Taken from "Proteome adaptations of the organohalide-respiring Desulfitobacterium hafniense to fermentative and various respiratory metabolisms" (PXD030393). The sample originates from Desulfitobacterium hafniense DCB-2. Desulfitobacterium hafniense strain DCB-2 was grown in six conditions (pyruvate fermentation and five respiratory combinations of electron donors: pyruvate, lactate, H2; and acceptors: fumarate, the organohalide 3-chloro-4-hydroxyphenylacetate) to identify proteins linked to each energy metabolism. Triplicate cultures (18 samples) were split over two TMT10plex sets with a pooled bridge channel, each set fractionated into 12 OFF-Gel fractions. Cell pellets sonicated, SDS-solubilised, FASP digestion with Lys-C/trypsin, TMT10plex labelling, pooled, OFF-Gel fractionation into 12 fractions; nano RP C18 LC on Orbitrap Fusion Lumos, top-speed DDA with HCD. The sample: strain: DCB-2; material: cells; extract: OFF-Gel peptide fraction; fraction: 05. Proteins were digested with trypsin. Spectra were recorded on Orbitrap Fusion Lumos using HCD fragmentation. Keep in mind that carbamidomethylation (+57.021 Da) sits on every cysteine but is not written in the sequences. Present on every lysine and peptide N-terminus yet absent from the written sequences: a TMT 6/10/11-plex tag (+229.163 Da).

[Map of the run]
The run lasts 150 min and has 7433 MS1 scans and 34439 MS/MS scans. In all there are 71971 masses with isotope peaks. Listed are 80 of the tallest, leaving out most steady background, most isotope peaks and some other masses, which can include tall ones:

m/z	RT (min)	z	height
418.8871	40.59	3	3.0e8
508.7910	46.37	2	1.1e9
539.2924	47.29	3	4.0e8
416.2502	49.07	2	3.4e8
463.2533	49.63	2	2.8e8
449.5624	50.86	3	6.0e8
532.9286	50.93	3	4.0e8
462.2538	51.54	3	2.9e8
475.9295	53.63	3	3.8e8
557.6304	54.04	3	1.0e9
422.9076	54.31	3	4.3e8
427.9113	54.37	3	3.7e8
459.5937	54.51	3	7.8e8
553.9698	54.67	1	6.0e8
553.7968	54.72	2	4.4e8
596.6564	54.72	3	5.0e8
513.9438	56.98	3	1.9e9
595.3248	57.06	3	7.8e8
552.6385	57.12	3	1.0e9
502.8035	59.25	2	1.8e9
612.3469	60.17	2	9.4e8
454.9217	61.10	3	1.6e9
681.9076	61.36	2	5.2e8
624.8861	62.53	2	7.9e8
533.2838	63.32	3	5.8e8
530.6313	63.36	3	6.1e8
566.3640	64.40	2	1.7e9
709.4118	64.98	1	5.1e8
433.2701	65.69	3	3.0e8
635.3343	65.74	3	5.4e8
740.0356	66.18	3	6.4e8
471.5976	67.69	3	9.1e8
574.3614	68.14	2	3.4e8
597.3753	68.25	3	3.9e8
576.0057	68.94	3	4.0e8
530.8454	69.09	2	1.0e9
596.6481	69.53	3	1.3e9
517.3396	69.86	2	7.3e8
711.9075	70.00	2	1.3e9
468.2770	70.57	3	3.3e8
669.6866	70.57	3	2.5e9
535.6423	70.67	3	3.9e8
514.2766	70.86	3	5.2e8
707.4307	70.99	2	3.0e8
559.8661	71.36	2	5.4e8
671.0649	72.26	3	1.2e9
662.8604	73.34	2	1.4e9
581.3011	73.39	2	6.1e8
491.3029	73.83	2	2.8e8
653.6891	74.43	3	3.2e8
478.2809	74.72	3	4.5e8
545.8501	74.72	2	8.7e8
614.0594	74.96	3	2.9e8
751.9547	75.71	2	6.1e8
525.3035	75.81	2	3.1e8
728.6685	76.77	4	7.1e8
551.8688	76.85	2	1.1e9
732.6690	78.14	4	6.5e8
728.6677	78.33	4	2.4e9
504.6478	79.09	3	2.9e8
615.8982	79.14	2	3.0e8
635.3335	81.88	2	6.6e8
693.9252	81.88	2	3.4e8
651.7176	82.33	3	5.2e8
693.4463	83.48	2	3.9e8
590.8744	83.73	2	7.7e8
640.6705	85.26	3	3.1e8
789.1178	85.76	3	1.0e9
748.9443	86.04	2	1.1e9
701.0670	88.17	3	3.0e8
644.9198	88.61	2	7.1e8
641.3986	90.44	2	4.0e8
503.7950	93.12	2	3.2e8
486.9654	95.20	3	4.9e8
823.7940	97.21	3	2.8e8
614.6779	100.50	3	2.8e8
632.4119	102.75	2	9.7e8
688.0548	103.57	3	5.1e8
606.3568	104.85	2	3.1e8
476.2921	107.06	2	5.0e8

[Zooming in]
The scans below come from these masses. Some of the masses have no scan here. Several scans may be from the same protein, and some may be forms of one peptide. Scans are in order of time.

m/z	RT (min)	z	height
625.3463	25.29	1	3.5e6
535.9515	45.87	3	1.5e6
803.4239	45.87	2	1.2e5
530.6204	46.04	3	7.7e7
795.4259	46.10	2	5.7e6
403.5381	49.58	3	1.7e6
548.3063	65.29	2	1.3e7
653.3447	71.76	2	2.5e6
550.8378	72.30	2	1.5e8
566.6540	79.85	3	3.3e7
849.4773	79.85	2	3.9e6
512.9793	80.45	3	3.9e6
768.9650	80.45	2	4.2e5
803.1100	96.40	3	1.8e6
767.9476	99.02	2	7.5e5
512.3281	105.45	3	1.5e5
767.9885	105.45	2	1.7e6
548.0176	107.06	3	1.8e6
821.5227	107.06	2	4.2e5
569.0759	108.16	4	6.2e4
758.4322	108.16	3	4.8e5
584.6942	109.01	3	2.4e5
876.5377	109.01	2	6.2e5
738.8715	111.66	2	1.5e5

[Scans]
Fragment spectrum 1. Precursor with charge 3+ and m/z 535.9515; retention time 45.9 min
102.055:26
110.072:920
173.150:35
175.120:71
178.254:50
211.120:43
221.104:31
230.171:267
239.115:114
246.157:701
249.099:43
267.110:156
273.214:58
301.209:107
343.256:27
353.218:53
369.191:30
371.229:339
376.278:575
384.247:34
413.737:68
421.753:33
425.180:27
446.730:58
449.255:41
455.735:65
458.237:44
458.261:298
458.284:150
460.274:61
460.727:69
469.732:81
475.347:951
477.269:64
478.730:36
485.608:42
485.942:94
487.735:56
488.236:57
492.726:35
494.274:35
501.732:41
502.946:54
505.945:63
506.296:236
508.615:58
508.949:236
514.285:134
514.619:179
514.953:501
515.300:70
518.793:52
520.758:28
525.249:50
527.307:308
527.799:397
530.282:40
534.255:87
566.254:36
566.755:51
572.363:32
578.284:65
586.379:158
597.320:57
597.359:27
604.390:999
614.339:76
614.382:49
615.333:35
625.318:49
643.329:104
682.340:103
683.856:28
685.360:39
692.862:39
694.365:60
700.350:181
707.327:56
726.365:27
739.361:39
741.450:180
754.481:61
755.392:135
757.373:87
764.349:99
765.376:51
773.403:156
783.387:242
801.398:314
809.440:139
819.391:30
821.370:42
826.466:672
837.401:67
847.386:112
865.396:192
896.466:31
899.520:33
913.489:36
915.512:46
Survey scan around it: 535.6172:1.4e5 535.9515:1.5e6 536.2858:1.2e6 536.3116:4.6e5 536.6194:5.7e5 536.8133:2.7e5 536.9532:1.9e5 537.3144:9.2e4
Sequences that fit: {"AM[+31.9898]NEGTHEVK": "probable"}
From: Methyl-accepting chemotaxis sensory transducer (Dhaf_2112, B8FS10)
What each peak is:
* 376.28 = y1
* 475.35 = y2
* 604.39 = y3
* 741.45 = y4
* 371.23 = y4++
* 421.75 = y5++
* 899.52 = y6
* 301.21 = b1
* 578.28 = b3
* 707.33 = b4
* 764.35 = b5
* 865.40 = b6
* 501.73 = b7++
* 566.25 = b8++
* 586.38 = y3-H2O
* 847.39 = b6-H2O
* 492.73 = b7-H2O++
* 273.21 = a1
* 837.40 = a6
* 425.18 = EGTH internal
* 102.06 = imm(E)
* 110.07 = imm(H)
* 230.17 = whole tag
* 566.76 = b8++ iso1

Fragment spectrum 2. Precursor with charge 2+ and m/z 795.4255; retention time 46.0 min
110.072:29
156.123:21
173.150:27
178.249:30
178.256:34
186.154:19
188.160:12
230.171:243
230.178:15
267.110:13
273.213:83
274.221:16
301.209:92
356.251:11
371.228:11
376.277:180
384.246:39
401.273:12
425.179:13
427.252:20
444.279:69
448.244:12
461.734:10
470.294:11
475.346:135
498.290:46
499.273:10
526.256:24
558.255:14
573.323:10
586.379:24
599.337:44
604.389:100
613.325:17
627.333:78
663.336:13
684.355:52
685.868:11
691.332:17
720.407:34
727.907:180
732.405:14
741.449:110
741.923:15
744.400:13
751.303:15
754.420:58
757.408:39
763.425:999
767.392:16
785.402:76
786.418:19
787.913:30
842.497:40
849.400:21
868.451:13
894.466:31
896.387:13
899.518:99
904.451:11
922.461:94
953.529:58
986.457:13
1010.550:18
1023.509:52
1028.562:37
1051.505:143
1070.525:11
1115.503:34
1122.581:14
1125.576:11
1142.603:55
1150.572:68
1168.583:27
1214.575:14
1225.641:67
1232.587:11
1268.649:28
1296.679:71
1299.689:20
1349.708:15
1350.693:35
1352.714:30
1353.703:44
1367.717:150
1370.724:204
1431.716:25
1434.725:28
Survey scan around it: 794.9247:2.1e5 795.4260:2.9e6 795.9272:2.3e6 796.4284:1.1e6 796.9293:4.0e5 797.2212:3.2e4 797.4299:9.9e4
Compared with scan 1, this peptide measures about 16.00 Da lighter. Recurring here: that scan's b1, y1, y2, y3, y4 and y6. Shifted by that mass, divided by the ion's charge: scan 1's b4 to 691.33, b6 to 849.40, b8++ to 558.26.
Sequences that fit: {"AM[+15.9949]NEGTHEVK": "confident"}
From: Methyl-accepting chemotaxis sensory transducer (Dhaf_2112, B8FS10)
What each peak is:
* 376.28 = y1
* 475.35 = y2
* 604.39 = y3
* 741.45 = y4
* 842.50 = y5
* 899.52 = y6
* 1028.56 = y7
* 1142.60 = y8
* 301.21 = b1
* 448.24 = b2
* 691.33 = b4
* 849.40 = b6
* 986.46 = b7
* 1115.50 = b8
* 558.26 = b8++
* 1214.58 = b9
* 586.38 = y3-H2O
* 1010.55 = y7-H2O
* 1125.58 = y8-NH3
* 1225.64 = y9-CH4SO
* 384.25 = b2-CH4SO
* 498.29 = b3-CH4SO
* 627.33 = b4-CH4SO
* 684.36 = b5-CH4SO
* 785.40 = b6-CH4SO
* 922.46 = b7-CH4SO
* 1051.51 = b8-CH4SO
* 1150.57 = b9-CH4SO
* 273.21 = a1
* 663.34 = a4
* 763.43 = prec-CH4SO++
* 786.42 = prec-H2O++
* 425.18 = EGTH internal
* 110.07 = imm(H)
* 230.17 = whole tag

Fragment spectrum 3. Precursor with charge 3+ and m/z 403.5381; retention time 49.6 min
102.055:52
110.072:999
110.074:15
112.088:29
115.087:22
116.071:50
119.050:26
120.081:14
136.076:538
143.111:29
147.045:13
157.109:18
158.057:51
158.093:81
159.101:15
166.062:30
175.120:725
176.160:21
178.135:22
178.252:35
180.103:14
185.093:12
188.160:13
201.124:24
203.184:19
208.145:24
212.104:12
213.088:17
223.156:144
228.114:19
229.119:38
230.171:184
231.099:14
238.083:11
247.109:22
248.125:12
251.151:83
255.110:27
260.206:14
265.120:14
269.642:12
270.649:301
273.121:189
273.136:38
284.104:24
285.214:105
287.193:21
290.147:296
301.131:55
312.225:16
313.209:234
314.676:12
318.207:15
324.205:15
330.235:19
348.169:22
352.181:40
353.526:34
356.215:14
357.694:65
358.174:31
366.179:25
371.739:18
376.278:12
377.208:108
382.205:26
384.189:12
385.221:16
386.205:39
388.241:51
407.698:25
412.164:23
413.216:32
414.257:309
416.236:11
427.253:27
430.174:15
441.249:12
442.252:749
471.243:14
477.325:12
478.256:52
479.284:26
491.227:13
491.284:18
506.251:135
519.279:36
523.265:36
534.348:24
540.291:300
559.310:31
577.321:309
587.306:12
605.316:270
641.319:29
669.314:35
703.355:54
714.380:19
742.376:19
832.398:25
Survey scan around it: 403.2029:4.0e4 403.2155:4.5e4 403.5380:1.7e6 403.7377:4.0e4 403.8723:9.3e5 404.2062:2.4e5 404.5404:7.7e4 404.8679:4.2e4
Sequences that fit: {"M[+15.9949]EYHIDR": "confident"}
From: RNA-binding S4 domain protein (Dhaf_4044, B8FT38)
What each peak is:
* 175.12 = y1
* 290.15 = y2
* 540.29 = y4
* 270.65 = y4++
* 703.36 = y5
* 352.18 = y5++
* 832.40 = y6
* 377.21 = b1
* 506.25 = b2
* 669.31 = b3
* 157.11 = y1-H2O
* 158.09 = y1-NH3
* 273.12 = y2-NH3
* 385.22 = y3-H2O
* 386.21 = y3-NH3
* 523.27 = y4-NH3
* 407.70 = y6-H2O++
* 442.25 = b2-CH4SO
* 605.32 = b3-CH4SO
* 742.38 = b4-CH4SO
* 478.26 = a2
* 641.32 = a3
* 382.21 = prec-CH4SO+++
* 201.12 = ID-CO internal
* 223.16 = HI-CO internal
* 229.12 = ID internal
* 251.15 = HI internal
* 273.14 = YH-CO internal
* 301.13 = YH internal
* 366.18 = HID internal
* 412.16 = EYH-H2O internal
* 430.17 = EYH internal
* 102.06 = imm(E)
* 110.07 = imm(H)
* 112.09 = imm(R-NH3)
* 136.08 = imm(Y)
* 230.17 = whole tag

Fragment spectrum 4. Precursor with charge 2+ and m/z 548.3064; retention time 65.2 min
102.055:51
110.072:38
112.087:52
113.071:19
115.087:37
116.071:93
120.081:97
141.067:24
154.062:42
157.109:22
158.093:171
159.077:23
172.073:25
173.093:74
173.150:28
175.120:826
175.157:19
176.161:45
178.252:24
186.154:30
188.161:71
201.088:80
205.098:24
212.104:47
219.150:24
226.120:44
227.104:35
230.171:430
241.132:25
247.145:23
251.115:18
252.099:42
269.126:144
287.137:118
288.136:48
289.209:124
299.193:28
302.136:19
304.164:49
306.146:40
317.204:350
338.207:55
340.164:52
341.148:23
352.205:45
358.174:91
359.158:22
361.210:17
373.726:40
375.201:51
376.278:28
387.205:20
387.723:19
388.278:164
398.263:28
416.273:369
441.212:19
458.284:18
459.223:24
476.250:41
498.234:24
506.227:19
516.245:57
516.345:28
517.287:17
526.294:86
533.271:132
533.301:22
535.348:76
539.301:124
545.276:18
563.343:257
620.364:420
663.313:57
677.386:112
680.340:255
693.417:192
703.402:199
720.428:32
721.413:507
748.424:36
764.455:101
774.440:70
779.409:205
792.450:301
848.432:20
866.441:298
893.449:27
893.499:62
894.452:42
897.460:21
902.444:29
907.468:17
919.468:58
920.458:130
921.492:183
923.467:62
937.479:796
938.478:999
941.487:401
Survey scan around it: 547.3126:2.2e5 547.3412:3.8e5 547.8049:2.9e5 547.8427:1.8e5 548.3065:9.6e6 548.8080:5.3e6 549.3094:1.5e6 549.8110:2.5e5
Sequences that fit: {"SVFGTAER": "confident"}
From: Large ribosomal subunit protein uL18 (rplR, B8G1Y2)
What each peak is:
* 175.12 = y1
* 304.16 = y2
* 375.20 = y3
* 476.25 = y4
* 533.27 = y5
* 680.34 = y6
* 779.41 = y7
* 317.20 = b1
* 416.27 = b2
* 563.34 = b3
* 620.36 = b4
* 721.41 = b5
* 792.45 = b6
* 921.49 = b7
* 157.11 = y1-H2O
* 158.09 = y1-NH3
* 287.14 = y2-NH3
* 358.17 = y3-NH3
* 459.22 = y4-NH3
* 516.25 = y5-NH3
* 663.31 = y6-NH3
* 398.26 = b2-H2O
* 703.40 = b5-H2O
* 774.44 = b6-H2O
* 289.21 = a1
* 388.28 = a2
* 535.35 = a3
* 693.42 = a5
* 764.46 = a6
* 893.50 = a7
* 539.30 = prec-H2O++
* 141.07 = GT-H2O internal
* 159.08 = GT internal
* 173.09 = TA internal
* 201.09 = AE internal
* 205.10 = FG internal
* 219.15 = VF-CO internal
* 247.15 = VF internal
* 288.14 = FGT-H2O internal
* 302.14 = TAE internal
* 306.15 = FGT internal
* 359.16 = GTAE internal
* 102.06 = imm(E)
* 112.09 = imm(R-NH3)
* 120.08 = imm(F)
* 230.17 = whole tag

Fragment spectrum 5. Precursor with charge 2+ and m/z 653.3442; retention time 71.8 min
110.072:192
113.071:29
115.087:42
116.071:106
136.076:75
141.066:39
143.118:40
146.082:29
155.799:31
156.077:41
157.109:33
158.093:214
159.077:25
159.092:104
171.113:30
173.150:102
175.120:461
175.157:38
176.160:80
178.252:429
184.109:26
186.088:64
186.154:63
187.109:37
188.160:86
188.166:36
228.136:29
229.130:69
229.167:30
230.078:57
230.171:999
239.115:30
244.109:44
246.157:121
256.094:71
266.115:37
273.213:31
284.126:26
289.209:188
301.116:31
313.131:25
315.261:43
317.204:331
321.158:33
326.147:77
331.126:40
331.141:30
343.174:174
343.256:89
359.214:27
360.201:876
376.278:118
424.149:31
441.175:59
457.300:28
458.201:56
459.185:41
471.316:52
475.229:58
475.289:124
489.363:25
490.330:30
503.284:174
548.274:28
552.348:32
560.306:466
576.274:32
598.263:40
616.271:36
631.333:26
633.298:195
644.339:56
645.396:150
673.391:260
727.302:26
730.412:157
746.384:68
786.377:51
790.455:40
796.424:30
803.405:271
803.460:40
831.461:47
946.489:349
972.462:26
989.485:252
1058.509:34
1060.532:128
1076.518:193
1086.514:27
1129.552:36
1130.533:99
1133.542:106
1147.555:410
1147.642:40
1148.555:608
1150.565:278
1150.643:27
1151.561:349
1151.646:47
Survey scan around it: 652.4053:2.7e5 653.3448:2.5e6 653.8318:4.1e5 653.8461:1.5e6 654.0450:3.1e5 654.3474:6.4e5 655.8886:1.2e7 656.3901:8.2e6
Sequences that fit: {"SWGIGTDNAR": "confident"}
From: FAD:protein FMN transferase (Dhaf_1499, B8FP26)
What each peak is:
* 175.12 = y1
* 246.16 = y2
* 360.20 = y3
* 475.23 = y4
* 576.27 = y5
* 633.30 = y6
* 746.38 = y7
* 803.41 = y8
* 989.49 = y9
* 317.20 = b1
* 503.28 = b2
* 560.31 = b3
* 673.39 = b4
* 730.41 = b5
* 831.46 = b6
* 946.49 = b7
* 1060.53 = b8
* 157.11 = y1-H2O
* 158.09 = y1-NH3
* 229.13 = y2-NH3
* 343.17 = y3-NH3
* 458.20 = y4-NH3
* 616.27 = y6-NH3
* 786.38 = y8-NH3
* 972.46 = y9-NH3
* 289.21 = a1
* 475.29 = a2
* 645.40 = a4
* 803.46 = a6
* 644.34 = prec-H2O++
* 141.07 = GT-H2O internal
* 143.12 = GI-CO internal
* 159.08 = GT internal
* 171.11 = GI internal
* 186.09 = NA internal
* 228.14 = GIG internal
* 230.08 = DN internal
* 244.11 = WG internal
* 301.12 = DNA internal
* 331.13 = TDN internal
* 159.09 = imm(W)
* 230.17 = whole tag

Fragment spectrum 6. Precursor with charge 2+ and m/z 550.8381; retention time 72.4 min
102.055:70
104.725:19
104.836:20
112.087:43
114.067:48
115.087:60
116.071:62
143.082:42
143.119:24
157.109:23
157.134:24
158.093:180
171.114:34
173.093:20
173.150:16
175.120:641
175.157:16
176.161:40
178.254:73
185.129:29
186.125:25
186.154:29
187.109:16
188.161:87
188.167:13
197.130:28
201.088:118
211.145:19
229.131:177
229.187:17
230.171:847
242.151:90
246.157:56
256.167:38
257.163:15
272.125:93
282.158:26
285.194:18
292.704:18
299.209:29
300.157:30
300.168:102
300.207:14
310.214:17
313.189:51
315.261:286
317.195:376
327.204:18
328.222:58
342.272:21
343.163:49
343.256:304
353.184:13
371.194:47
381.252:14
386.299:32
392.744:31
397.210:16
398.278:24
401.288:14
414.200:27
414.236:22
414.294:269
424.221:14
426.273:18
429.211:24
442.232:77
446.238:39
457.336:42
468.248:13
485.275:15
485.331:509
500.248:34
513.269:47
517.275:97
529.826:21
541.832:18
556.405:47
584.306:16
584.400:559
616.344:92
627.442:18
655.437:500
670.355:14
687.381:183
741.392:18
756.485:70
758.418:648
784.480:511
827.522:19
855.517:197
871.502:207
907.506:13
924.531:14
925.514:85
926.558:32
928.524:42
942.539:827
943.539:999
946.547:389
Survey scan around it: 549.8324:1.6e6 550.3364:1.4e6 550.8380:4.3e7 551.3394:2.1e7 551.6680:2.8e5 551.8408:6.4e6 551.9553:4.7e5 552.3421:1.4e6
Sequences that fit: {"IAAVAEAAR": "confident"}
From: Large ribosomal subunit protein uL18 (rplR, B8G1Y2)
What each peak is:
* 175.12 = y1
* 246.16 = y2
* 317.20 = y3
* 446.24 = y4
* 517.28 = y5
* 616.34 = y6
* 687.38 = y7
* 758.42 = y8
* 343.26 = b1
* 414.29 = b2
* 485.33 = b3
* 584.40 = b4
* 655.44 = b5
* 784.48 = b6
* 855.52 = b7
* 926.56 = b8
* 157.11 = y1-H2O
* 158.09 = y1-NH3
* 229.13 = y2-NH3
* 300.17 = y3-NH3
* 429.21 = y4-NH3
* 500.25 = y5-NH3
* 670.36 = y7-NH3
* 741.39 = y8-NH3
* 315.26 = a1
* 386.30 = a2
* 457.34 = a3
* 556.41 = a4
* 627.44 = a5
* 756.49 = a6
* 827.52 = a7
* 541.83 = prec-H2O++
* 115.09 = AA-CO internal
* 143.08 = AA internal
* 143.12 = AV-CO internal
* 171.11 = AV internal
* 173.09 = AE-CO internal
* 201.09 = AE internal
* 242.15 = AAV internal
* 272.13 = AEA internal
* 300.16 = VAE internal
* 313.19 = AAVA internal
* 343.16 = AEAA internal
* 371.19 = AVAE internal
* 102.06 = imm(E)
* 112.09 = imm(R-NH3)
* 230.17 = whole tag

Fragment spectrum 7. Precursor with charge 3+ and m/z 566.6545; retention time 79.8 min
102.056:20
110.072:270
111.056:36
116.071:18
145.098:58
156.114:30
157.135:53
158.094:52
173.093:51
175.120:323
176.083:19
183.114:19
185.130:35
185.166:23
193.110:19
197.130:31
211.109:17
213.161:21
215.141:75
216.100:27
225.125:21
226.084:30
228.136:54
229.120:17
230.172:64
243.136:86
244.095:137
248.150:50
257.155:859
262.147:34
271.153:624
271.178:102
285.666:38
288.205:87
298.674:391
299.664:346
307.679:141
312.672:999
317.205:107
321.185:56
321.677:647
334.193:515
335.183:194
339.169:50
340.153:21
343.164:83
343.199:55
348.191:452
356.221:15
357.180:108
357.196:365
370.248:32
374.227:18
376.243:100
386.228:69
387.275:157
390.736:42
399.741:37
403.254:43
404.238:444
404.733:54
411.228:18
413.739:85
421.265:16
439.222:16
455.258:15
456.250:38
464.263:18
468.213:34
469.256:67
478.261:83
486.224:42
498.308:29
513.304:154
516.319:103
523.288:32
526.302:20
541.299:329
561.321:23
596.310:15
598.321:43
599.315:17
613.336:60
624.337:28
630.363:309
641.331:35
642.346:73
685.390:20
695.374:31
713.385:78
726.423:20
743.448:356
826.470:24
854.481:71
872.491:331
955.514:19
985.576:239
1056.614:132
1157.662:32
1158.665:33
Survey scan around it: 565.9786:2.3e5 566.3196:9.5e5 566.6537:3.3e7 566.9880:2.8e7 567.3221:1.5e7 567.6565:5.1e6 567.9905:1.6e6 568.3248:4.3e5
Sequences that fit: {"SSHTALELNEVLR": "confident"}
From: Carboxyl-terminal protease (Dhaf_4739, B8FYY2)
What each peak is:
* 175.12 = y1
* 288.21 = y2
* 387.28 = y3
* 516.32 = y4
* 630.36 = y5
* 743.45 = y6
* 872.49 = y7
* 985.58 = y8
* 1056.61 = y9
* 1157.66 = y10
* 317.21 = b1
* 404.24 = b2
* 541.30 = b3
* 271.15 = b3++
* 642.35 = b4
* 321.68 = b4++
* 713.39 = b5
* 357.20 = b5++
* 826.47 = b6
* 413.74 = b6++
* 955.51 = b7
* 478.26 = b7++
* 158.09 = y1-NH3
* 271.18 = y2-NH3
* 370.25 = y3-NH3
* 498.31 = y4-H2O
* 613.34 = y5-NH3
* 726.42 = y6-NH3
* 854.48 = y7-H2O
* 386.23 = b2-H2O
* 523.29 = b3-H2O
* 262.15 = b3-H2O++
* 624.34 = b4-H2O
* 312.67 = b4-H2O++
* 695.37 = b5-H2O
* 348.19 = b5-H2O++
* 404.73 = b6-H2O++
* 469.26 = b7-H2O++
* 376.24 = a2
* 513.30 = a3
* 685.39 = a5
* 145.10 = TA-CO internal
* 157.14 = AL-CO internal
* 173.09 = TA internal
* 185.13 = AL internal
* 185.17 = VL-CO internal
* 211.11 = EV-H2O internal
* 213.16 = VL internal
* 215.14 = LE-CO internal
* 216.10 = NE-CO internal
* 225.13 = LE-H2O internal
* 226.08 = NE-H2O internal
* 228.14 = LN internal
* 229.12 = EV internal
* 243.14 = LE internal
* 244.10 = NE internal
* 339.17 = ELN-H2O internal
* 343.16 = NEV internal
* 356.22 = LEL internal
* 357.18 = ELN internal
* 456.25 = LNEV internal
* 486.22 = ELNE internal
* 102.06 = imm(E)
* 110.07 = imm(H)
* 230.17 = whole tag
* 1158.67 = y10 iso1

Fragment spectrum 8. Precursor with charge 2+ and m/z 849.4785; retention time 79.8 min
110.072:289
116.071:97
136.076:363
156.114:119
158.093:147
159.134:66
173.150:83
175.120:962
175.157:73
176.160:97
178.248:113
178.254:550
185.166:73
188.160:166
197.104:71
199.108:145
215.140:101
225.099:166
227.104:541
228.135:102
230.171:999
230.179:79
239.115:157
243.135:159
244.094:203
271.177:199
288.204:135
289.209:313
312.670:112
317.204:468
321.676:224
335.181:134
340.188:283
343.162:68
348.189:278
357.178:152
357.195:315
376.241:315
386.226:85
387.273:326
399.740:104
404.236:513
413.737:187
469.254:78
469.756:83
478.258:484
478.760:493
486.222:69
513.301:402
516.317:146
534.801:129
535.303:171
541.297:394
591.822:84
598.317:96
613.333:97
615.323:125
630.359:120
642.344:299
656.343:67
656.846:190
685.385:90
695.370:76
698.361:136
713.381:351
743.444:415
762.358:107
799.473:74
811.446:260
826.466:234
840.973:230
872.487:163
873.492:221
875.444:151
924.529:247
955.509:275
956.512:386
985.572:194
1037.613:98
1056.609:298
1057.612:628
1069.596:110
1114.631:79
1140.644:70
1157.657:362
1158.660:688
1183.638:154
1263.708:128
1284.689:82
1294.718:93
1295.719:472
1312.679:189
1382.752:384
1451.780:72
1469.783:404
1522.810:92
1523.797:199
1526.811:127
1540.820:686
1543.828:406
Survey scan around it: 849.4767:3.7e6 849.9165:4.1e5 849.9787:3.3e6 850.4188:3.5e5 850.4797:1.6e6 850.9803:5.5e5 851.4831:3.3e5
The same neutral mass as scan 7, in a different charge state and at about the same time. Shared peaks include scan 7's y3, y4, y5, y6, y7, y8, y9 and y10.
Sequences that fit: {"SSHTALELNEVLR": "confident"}
From: Carboxyl-terminal protease (Dhaf_4739, B8FYY2)
What each peak is:
* 175.12 = y1
* 288.20 = y2
* 387.27 = y3
* 516.32 = y4
* 630.36 = y5
* 743.44 = y6
* 872.49 = y7
* 985.57 = y8
* 1056.61 = y9
* 1157.66 = y10
* 1294.72 = y11
* 317.20 = b1
* 404.24 = b2
* 541.30 = b3
* 642.34 = b4
* 713.38 = b5
* 826.47 = b6
* 413.74 = b6++
* 955.51 = b7
* 478.26 = b7++
* 534.80 = b8++
* 591.82 = b9++
* 656.34 = b10++
* 158.09 = y1-NH3
* 271.18 = y2-NH3
* 613.33 = y5-NH3
* 386.23 = b2-H2O
* 695.37 = b5-H2O
* 469.25 = b7-H2O++
* 289.21 = a1
* 376.24 = a2
* 513.30 = a3
* 685.39 = a5
* 343.16 = NEV internal
* 357.18 = ELN internal
* 486.22 = ELNE internal
* 110.07 = imm(H)
* 230.17 = whole tag
* 469.76 = b7-H2O++ iso1
* 478.76 = b7++ iso1
* 535.30 = b8++ iso1

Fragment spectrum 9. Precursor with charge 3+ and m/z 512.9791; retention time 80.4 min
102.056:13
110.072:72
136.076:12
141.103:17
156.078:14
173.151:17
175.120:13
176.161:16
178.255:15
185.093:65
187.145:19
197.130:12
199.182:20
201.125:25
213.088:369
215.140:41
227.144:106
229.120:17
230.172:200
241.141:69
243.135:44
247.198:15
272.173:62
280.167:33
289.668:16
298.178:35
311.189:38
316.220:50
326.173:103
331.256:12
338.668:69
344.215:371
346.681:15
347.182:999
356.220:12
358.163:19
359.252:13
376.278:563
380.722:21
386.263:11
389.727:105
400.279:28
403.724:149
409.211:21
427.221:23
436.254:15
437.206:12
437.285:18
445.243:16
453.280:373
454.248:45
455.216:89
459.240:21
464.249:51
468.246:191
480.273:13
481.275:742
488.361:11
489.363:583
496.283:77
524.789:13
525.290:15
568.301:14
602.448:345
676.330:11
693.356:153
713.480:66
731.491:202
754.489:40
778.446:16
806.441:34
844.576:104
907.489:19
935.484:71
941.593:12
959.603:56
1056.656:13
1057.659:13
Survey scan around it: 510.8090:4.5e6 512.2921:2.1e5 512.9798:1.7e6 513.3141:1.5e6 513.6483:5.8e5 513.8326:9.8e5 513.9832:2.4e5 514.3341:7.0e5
Sequences that fit: {"NHPDLELLK": "confident"}
From: Extracellular solute-binding protein family 3 (Dhaf_4582, B8FWT5)
What each peak is:
* 376.28 = y1
* 489.36 = y2
* 602.45 = y3
* 731.49 = y4
* 844.58 = y5
* 959.60 = y6
* 1056.66 = y7
* 344.22 = b1
* 481.28 = b2
* 241.14 = b2++
* 289.67 = b3++
* 693.36 = b4
* 347.18 = b4++
* 806.44 = b5
* 403.72 = b5++
* 935.48 = b6
* 468.25 = b6++
* 524.79 = b7++
* 359.25 = y1-NH3
* 713.48 = y4-H2O
* 941.59 = y6-H2O
* 464.25 = b2-NH3
* 676.33 = b4-NH3
* 338.67 = b4-NH3++
* 459.24 = b6-H2O++
* 316.22 = a1
* 453.28 = a2
* 778.45 = a5
* 907.49 = a6
* 185.09 = PD-CO internal
* 201.13 = DL-CO internal
* 213.09 = PD internal
* 215.14 = LE-CO internal
* 229.12 = DL internal
* 243.14 = LE internal
* 326.17 = PDL internal
* 356.22 = LEL internal
* 358.16 = DLE internal
* 455.22 = PDLE internal
* 568.30 = PDLEL internal
* 102.06 = imm(E)
* 110.07 = imm(H)
* 230.17 = whole tag
* 525.29 = b7++ iso1
* 1057.66 = y7 iso1

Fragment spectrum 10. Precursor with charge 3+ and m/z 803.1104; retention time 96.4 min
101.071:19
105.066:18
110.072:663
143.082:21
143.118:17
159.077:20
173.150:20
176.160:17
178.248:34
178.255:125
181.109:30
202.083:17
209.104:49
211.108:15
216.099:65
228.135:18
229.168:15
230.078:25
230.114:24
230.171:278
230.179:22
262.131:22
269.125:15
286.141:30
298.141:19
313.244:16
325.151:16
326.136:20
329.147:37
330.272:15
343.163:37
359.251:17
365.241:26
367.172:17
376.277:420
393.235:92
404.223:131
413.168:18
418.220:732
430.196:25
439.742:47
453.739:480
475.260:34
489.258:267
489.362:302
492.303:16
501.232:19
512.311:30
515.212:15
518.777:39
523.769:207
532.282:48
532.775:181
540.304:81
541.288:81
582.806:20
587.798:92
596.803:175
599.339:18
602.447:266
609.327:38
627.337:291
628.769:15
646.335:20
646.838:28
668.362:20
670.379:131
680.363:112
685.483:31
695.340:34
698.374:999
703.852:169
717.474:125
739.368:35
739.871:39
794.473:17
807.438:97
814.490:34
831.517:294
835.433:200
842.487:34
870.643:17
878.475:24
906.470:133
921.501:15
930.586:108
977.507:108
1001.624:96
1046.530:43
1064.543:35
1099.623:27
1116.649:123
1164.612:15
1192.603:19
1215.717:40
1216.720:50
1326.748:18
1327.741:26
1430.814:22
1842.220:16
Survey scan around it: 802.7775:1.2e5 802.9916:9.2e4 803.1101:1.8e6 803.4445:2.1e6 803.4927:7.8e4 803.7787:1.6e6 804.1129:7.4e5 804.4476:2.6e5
Sequences that fit: {"YFSAHAASQVDAVNDLLK": "confident"}
From: Methyl-accepting chemotaxis sensory transducer (Dhaf_2112, B8FS10)
What each peak is:
* 376.28 = y1
* 489.36 = y2
* 602.45 = y3
* 717.47 = y4
* 831.52 = y5
* 930.59 = y6
* 1001.62 = y7
* 1116.65 = y8
* 1215.72 = y9
* 1430.81 = y11
* 393.24 = b1
* 540.30 = b2
* 627.34 = b3
* 698.37 = b4
* 835.43 = b5
* 418.22 = b5++
* 906.47 = b6
* 453.74 = b6++
* 977.51 = b7
* 489.26 = b7++
* 1064.54 = b8
* 532.78 = b8++
* 1192.60 = b9
* 596.80 = b9++
* 646.34 = b10++
* 703.85 = b11++
* 739.37 = b12++
* 359.25 = y1-NH3
* 814.49 = y5-NH3
* 1099.62 = y8-NH3
* 1326.75 = y10-NH3
* 609.33 = b3-H2O
* 680.36 = b4-H2O
* 1046.53 = b8-H2O
* 523.77 = b8-H2O++
* 587.80 = b9-H2O++
* 695.34 = b11-NH3++
* 365.24 = a1
* 512.31 = a2
* 599.34 = a3
* 670.38 = a4
* 807.44 = a5
* 878.48 = a6
* 1164.61 = a9
* 143.08 = AA internal
* 159.08 = SA internal
* 181.11 = AH-CO internal
* 202.08 = ND-CO internal
* 209.10 = AH internal
* 216.10 = SQ internal
* 228.14 = QV internal
* 230.08 = ND internal
* 230.11 = AAS internal
* 286.14 = VDA internal
* 329.15 = VND internal
* 343.16 = QVD internal
* 367.17 = SAHA internal
* 430.20 = SQVD internal
* 101.07 = imm(Q)
* 110.07 = imm(H)
* 230.17 = whole tag
* 646.84 = b10++ iso1
* 739.87 = b12++ iso1
* 1216.72 = y9 iso1
* 1327.74 = y10-NH3 iso1

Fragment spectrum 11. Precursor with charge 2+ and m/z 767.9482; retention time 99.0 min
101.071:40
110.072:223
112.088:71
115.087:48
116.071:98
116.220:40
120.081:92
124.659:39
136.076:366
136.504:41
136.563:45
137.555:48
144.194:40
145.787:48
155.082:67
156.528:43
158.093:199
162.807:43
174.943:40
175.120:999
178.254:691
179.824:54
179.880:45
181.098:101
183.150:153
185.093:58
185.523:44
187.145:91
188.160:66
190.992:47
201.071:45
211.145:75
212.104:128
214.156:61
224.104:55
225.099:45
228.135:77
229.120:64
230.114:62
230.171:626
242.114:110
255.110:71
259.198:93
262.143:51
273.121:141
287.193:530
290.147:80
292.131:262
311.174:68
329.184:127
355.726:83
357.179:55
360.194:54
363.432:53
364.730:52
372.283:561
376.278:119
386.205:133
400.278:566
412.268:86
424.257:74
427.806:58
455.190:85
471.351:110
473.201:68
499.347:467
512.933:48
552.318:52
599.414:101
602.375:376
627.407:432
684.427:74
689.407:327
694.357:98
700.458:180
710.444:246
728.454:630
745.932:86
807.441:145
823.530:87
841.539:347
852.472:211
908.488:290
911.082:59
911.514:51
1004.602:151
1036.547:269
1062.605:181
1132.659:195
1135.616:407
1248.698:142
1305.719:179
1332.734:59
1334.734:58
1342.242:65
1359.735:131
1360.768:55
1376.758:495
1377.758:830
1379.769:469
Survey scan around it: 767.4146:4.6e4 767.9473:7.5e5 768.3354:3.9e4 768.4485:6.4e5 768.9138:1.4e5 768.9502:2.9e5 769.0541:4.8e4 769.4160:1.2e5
Sequences that fit: {"GIVQTIYQLDR": "confident"}
From: Carboxyl-terminal protease (Dhaf_4739, B8FYY2)
What each peak is:
* 175.12 = y1
* 290.15 = y2
* 694.36 = y5
* 807.44 = y6
* 908.49 = y7
* 1036.55 = y8
* 1135.62 = y9
* 1248.70 = y10
* 287.19 = b1
* 400.28 = b2
* 499.35 = b3
* 627.41 = b4
* 728.45 = b5
* 841.54 = b6
* 1004.60 = b7
* 1132.66 = b8
* 1360.77 = b10
* 158.09 = y1-NH3
* 273.12 = y2-NH3
* 386.21 = y3-NH3
* 710.44 = b5-H2O
* 823.53 = b6-H2O
* 259.20 = a1
* 372.28 = a2
* 471.35 = a3
* 599.41 = a4
* 700.46 = a5
* 212.10 = QT-H2O internal
* 228.14 = VQ internal
* 229.12 = LD internal
* 230.11 = QT internal
* 292.13 = YQ internal
* 311.17 = VQT-H2O internal
* 329.18 = VQT internal
* 357.18 = QLD internal
* 101.07 = imm(Q)
* 112.09 = imm(R-NH3)
* 136.08 = imm(Y)
* 230.17 = whole tag

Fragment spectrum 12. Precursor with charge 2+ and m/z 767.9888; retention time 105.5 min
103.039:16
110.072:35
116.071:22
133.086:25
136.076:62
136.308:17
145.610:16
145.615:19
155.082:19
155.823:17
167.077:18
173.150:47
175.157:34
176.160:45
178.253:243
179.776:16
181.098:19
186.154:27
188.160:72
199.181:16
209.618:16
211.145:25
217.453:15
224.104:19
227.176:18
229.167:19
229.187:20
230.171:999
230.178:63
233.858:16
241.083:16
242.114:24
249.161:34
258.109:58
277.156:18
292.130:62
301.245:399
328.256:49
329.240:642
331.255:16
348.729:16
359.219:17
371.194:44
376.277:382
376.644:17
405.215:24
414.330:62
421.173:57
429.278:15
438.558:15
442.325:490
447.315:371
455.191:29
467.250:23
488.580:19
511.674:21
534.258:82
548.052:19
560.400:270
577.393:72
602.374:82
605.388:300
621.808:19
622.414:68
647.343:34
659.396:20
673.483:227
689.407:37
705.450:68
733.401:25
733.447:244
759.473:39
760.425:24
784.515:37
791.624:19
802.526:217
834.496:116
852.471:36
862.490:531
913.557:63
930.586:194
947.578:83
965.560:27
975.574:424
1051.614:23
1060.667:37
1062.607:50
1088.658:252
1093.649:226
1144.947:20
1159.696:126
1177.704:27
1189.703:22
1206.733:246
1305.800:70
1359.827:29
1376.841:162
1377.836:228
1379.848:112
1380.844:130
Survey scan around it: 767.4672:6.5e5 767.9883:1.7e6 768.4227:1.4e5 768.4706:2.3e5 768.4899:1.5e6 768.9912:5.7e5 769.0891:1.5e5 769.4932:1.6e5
Sequences that fit: {"VLYQELLAK": "confident"}
From: Prokaryotic membrane lipoprotein lipid attachment site profile (Dhaf_0273, B8G0S2)
What each peak is:
* 376.28 = y1
* 447.32 = y2
* 560.40 = y3
* 673.48 = y4
* 802.53 = y5
* 930.59 = y6
* 1093.65 = y7
* 1206.73 = y8
* 329.24 = b1
* 442.33 = b2
* 605.39 = b3
* 733.45 = b4
* 862.49 = b5
* 975.57 = b6
* 1088.66 = b7
* 1159.70 = b8
* 784.52 = y5-H2O
* 913.56 = y6-NH3
* 1189.70 = y8-NH3
* 301.25 = a1
* 414.33 = a2
* 577.39 = a3
* 705.45 = a4
* 834.50 = a5
* 947.58 = a6
* 1060.67 = a7
* 759.47 = prec-NH3++
* 199.18 = LL-CO internal
* 227.18 = LL internal
* 249.16 = LY-CO internal
* 258.11 = QE internal
* 277.16 = LY internal
* 292.13 = YQ internal
* 371.19 = QEL internal
* 405.22 = LYQ internal
* 421.17 = YQE internal
* 534.26 = LYQE internal
* 136.08 = imm(Y)
* 230.17 = whole tag

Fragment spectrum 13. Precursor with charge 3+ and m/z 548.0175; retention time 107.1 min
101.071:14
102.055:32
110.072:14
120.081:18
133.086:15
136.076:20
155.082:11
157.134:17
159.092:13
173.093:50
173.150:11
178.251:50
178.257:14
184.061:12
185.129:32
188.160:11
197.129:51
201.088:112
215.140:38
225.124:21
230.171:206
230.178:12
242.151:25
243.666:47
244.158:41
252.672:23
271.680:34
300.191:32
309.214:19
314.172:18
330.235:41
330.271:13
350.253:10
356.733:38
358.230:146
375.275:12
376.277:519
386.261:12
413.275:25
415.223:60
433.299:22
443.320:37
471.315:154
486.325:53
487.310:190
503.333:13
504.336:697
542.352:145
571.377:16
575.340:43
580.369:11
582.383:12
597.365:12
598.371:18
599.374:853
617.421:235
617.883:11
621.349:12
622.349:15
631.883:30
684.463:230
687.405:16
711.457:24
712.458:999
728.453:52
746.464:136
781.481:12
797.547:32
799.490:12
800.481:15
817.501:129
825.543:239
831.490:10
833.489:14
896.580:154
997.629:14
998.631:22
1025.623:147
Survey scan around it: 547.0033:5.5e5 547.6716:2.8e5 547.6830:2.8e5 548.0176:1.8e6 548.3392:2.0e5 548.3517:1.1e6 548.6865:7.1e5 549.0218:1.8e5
Sequences that fit: {"QIAGLIAEIQK": "confident"}
From: Methyl-accepting chemotaxis sensory transducer (Dhaf_2112, B8FS10)
What each peak is:
* 376.28 = y1
* 504.34 = y2
* 252.67 = y2++
* 617.42 = y3
* 309.21 = y3++
* 746.46 = y4
* 817.50 = y5
* 358.23 = b1
* 471.32 = b2
* 542.35 = b3
* 599.37 = b4
* 712.46 = b5
* 825.54 = b6
* 896.58 = b7
* 1025.62 = b8
* 486.33 = y2-H2O
* 487.31 = y2-NH3
* 244.16 = y2-NH3++
* 728.45 = y4-H2O
* 799.49 = y5-H2O
* 800.48 = y5-NH3
* 330.24 = a1
* 443.32 = a2
* 571.38 = a4
* 684.46 = a5
* 797.55 = a6
* 997.63 = a8
* 157.13 = IA-CO internal
* 173.09 = AE-CO internal
* 185.13 = IA internal
* 201.09 = AE internal
* 242.15 = IQ internal
* 314.17 = IAE internal
* 101.07 = imm(Q)
* 102.06 = imm(E)
* 230.17 = whole tag

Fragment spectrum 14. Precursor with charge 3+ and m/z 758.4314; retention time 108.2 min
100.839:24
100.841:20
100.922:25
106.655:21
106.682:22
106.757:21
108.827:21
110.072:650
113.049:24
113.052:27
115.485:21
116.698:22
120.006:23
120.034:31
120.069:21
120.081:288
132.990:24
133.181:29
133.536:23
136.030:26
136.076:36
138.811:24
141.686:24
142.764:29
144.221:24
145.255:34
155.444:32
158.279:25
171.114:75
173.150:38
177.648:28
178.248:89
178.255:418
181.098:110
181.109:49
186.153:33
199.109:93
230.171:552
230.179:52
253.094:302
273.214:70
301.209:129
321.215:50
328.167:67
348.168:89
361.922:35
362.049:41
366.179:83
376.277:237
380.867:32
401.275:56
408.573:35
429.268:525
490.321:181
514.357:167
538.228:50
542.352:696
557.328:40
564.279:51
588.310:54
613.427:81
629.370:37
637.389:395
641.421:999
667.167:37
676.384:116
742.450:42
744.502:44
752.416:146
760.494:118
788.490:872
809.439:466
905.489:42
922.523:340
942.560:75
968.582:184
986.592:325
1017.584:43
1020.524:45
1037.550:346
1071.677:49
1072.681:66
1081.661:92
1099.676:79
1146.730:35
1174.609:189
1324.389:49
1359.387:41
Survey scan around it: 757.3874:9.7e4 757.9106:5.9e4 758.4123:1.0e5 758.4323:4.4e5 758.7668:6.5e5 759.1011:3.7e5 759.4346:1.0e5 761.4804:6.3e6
Sequences that fit: {"AQIVFPTIHDLGDFNK": "confident"}
From: Sigma54 specific transcriptional regulator, Fis family (Dhaf_0531, B8FUV2)
What each peak is:
* 376.28 = y1
* 490.32 = y2
* 637.39 = y3
* 752.42 = y4
* 809.44 = y5
* 922.52 = y6
* 1037.55 = y7
* 1174.61 = y8
* 301.21 = b1
* 429.27 = b2
* 542.35 = b3
* 641.42 = b4
* 788.49 = b5
* 986.59 = b7
* 1099.68 = b8
* 676.38 = b10++
* 905.49 = y6-NH3
* 1020.52 = y7-NH3
* 968.58 = b7-H2O
* 1081.66 = b8-H2O
* 273.21 = a1
* 401.28 = a2
* 514.36 = a3
* 613.43 = a4
* 760.49 = a5
* 1071.68 = a8
* 171.11 = LG internal
* 181.10 = PT-H2O internal
* 199.11 = PT internal
* 253.09 = HD internal
* 366.18 = IHD internal
* 564.28 = PTIHD internal
* 110.07 = imm(H)
* 120.08 = imm(F)
* 230.17 = whole tag
* 1072.68 = a8 iso1

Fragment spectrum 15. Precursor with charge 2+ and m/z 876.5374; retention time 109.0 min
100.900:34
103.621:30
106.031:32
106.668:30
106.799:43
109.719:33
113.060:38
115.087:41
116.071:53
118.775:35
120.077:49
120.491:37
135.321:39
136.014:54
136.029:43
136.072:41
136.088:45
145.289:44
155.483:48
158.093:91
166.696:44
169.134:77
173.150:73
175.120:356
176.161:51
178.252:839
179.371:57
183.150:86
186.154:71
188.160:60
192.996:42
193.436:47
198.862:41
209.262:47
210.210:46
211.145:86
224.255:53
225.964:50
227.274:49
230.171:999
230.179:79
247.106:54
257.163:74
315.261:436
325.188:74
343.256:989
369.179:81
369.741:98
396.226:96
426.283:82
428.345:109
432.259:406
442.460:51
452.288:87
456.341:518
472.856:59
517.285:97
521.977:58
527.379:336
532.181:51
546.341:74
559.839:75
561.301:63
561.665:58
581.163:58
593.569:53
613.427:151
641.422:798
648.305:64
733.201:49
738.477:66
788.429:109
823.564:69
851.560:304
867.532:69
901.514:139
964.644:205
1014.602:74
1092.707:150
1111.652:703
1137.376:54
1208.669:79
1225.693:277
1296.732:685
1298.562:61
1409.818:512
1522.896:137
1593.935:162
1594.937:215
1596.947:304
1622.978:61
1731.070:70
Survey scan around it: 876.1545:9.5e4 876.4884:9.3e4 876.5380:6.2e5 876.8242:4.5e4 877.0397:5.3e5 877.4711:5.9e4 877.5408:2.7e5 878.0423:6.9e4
Sequences that fit: {"LIANPLIQVEGTVR": "confident"}
From: Methyl-accepting chemotaxis sensory transducer (Dhaf_2112, B8FS10)
What each peak is:
* 175.12 = y1
* 432.26 = y4
* 561.30 = y5
* 788.43 = y7
* 901.51 = y8
* 1014.60 = y9
* 1111.65 = y10
* 1225.69 = y11
* 1296.73 = y12
* 1409.82 = y13
* 343.26 = b1
* 456.34 = b2
* 527.38 = b3
* 641.42 = b4
* 738.48 = b5
* 851.56 = b6
* 964.64 = b7
* 1092.71 = b8
* 158.09 = y1-NH3
* 257.16 = y2-NH3
* 1208.67 = y11-NH3
* 315.26 = a1
* 428.35 = a2
* 613.43 = a4
* 823.56 = a6
* 867.53 = prec-H2O++
* 183.15 = PL-CO internal
* 211.15 = PL internal
* 325.19 = NPL internal
* 396.23 = IANP internal
* 452.29 = PLIQ internal
* 230.17 = whole tag

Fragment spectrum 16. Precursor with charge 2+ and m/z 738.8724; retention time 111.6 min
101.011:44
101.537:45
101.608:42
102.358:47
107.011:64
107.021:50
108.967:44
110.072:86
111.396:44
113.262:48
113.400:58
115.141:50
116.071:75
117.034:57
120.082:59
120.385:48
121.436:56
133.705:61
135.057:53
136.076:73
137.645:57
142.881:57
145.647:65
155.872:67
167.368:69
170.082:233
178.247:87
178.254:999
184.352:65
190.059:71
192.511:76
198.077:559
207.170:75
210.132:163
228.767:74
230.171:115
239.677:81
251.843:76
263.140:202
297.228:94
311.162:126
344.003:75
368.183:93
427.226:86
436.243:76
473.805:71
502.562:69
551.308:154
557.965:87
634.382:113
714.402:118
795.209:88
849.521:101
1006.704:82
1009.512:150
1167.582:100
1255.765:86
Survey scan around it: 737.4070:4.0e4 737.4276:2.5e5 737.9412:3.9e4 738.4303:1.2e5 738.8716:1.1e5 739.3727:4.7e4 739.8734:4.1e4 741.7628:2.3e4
Sequences that fit: not identified

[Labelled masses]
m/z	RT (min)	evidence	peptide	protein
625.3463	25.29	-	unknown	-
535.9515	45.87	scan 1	AM[+31.9898]NEGTHEVK	Methyl-accepting chemotaxis sensory transducer (B8FS10)
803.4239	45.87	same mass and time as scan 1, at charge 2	AM[+31.9898]NEGTHEVK	Methyl-accepting chemotaxis sensory transducer (B8FS10)
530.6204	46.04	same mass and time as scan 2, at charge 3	AM[+15.9949]NEGTHEVK	Methyl-accepting chemotaxis sensory transducer (B8FS10)
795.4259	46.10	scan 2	AM[+15.9949]NEGTHEVK	Methyl-accepting chemotaxis sensory transducer (B8FS10)
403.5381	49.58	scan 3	M[+15.9949]EYHIDR	RNA-binding S4 domain protein (B8FT38)
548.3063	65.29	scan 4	SVFGTAER	rplR
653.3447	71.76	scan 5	SWGIGTDNAR	FAD:protein FMN transferase (B8FP26)
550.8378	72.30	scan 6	IAAVAEAAR	rplR
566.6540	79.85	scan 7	SSHTALELNEVLR	Carboxyl-terminal protease (B8FYY2)
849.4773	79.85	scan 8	SSHTALELNEVLR	Carboxyl-terminal protease (B8FYY2)
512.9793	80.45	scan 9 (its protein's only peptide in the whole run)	NHPDLELLK	Extracellular solute-binding protein family 3 (B8FWT5) (rests on one peptide)
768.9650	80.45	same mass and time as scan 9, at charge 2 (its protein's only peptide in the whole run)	NHPDLELLK	Extracellular solute-binding protein family 3 (B8FWT5) (rests on one peptide)
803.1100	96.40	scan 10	YFSAHAASQVDAVNDLLK	Methyl-accepting chemotaxis sensory transducer (B8FS10)
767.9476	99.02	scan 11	GIVQTIYQLDR	Carboxyl-terminal protease (B8FYY2)
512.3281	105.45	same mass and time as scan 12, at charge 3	VLYQELLAK	Prokaryotic membrane lipoprotein lipid attachment site profile (B8G0S2)
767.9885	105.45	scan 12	VLYQELLAK	Prokaryotic membrane lipoprotein lipid attachment site profile (B8G0S2)
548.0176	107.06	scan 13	QIAGLIAEIQK	Methyl-accepting chemotaxis sensory transducer (B8FS10)
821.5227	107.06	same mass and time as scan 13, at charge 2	QIAGLIAEIQK	Methyl-accepting chemotaxis sensory transducer (B8FS10)
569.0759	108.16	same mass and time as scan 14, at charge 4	AQIVFPTIHDLGDFNK	Sigma54 specific transcriptional regulator, Fis family (B8FUV2)
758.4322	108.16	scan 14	AQIVFPTIHDLGDFNK	Sigma54 specific transcriptional regulator, Fis family (B8FUV2)
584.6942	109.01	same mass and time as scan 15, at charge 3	LIANPLIQVEGTVR	Methyl-accepting chemotaxis sensory transducer (B8FS10)
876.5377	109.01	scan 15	LIANPLIQVEGTVR	Methyl-accepting chemotaxis sensory transducer (B8FS10)
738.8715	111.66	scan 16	unknown	-

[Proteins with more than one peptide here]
- Scans 1, 2, 10, 13 and 15: 4 peptides of Methyl-accepting chemotaxis sensory transducer (Dhaf_2112, B8FS10). These scans cover residues 148-165, 214-227, 442-452 and 460-469 of its 571 residues.
- Scans 4 and 6: 2 peptides of Large ribosomal subunit protein uL18 (rplR, B8G1Y2). These scans cover residues 21-28 and 108-116 of its 122 residues.
- Scans 7, 8 and 11: 2 peptides of Carboxyl-terminal protease (Dhaf_4739, B8FYY2). These scans cover residues 212-224 and 322-332 of its 395 residues.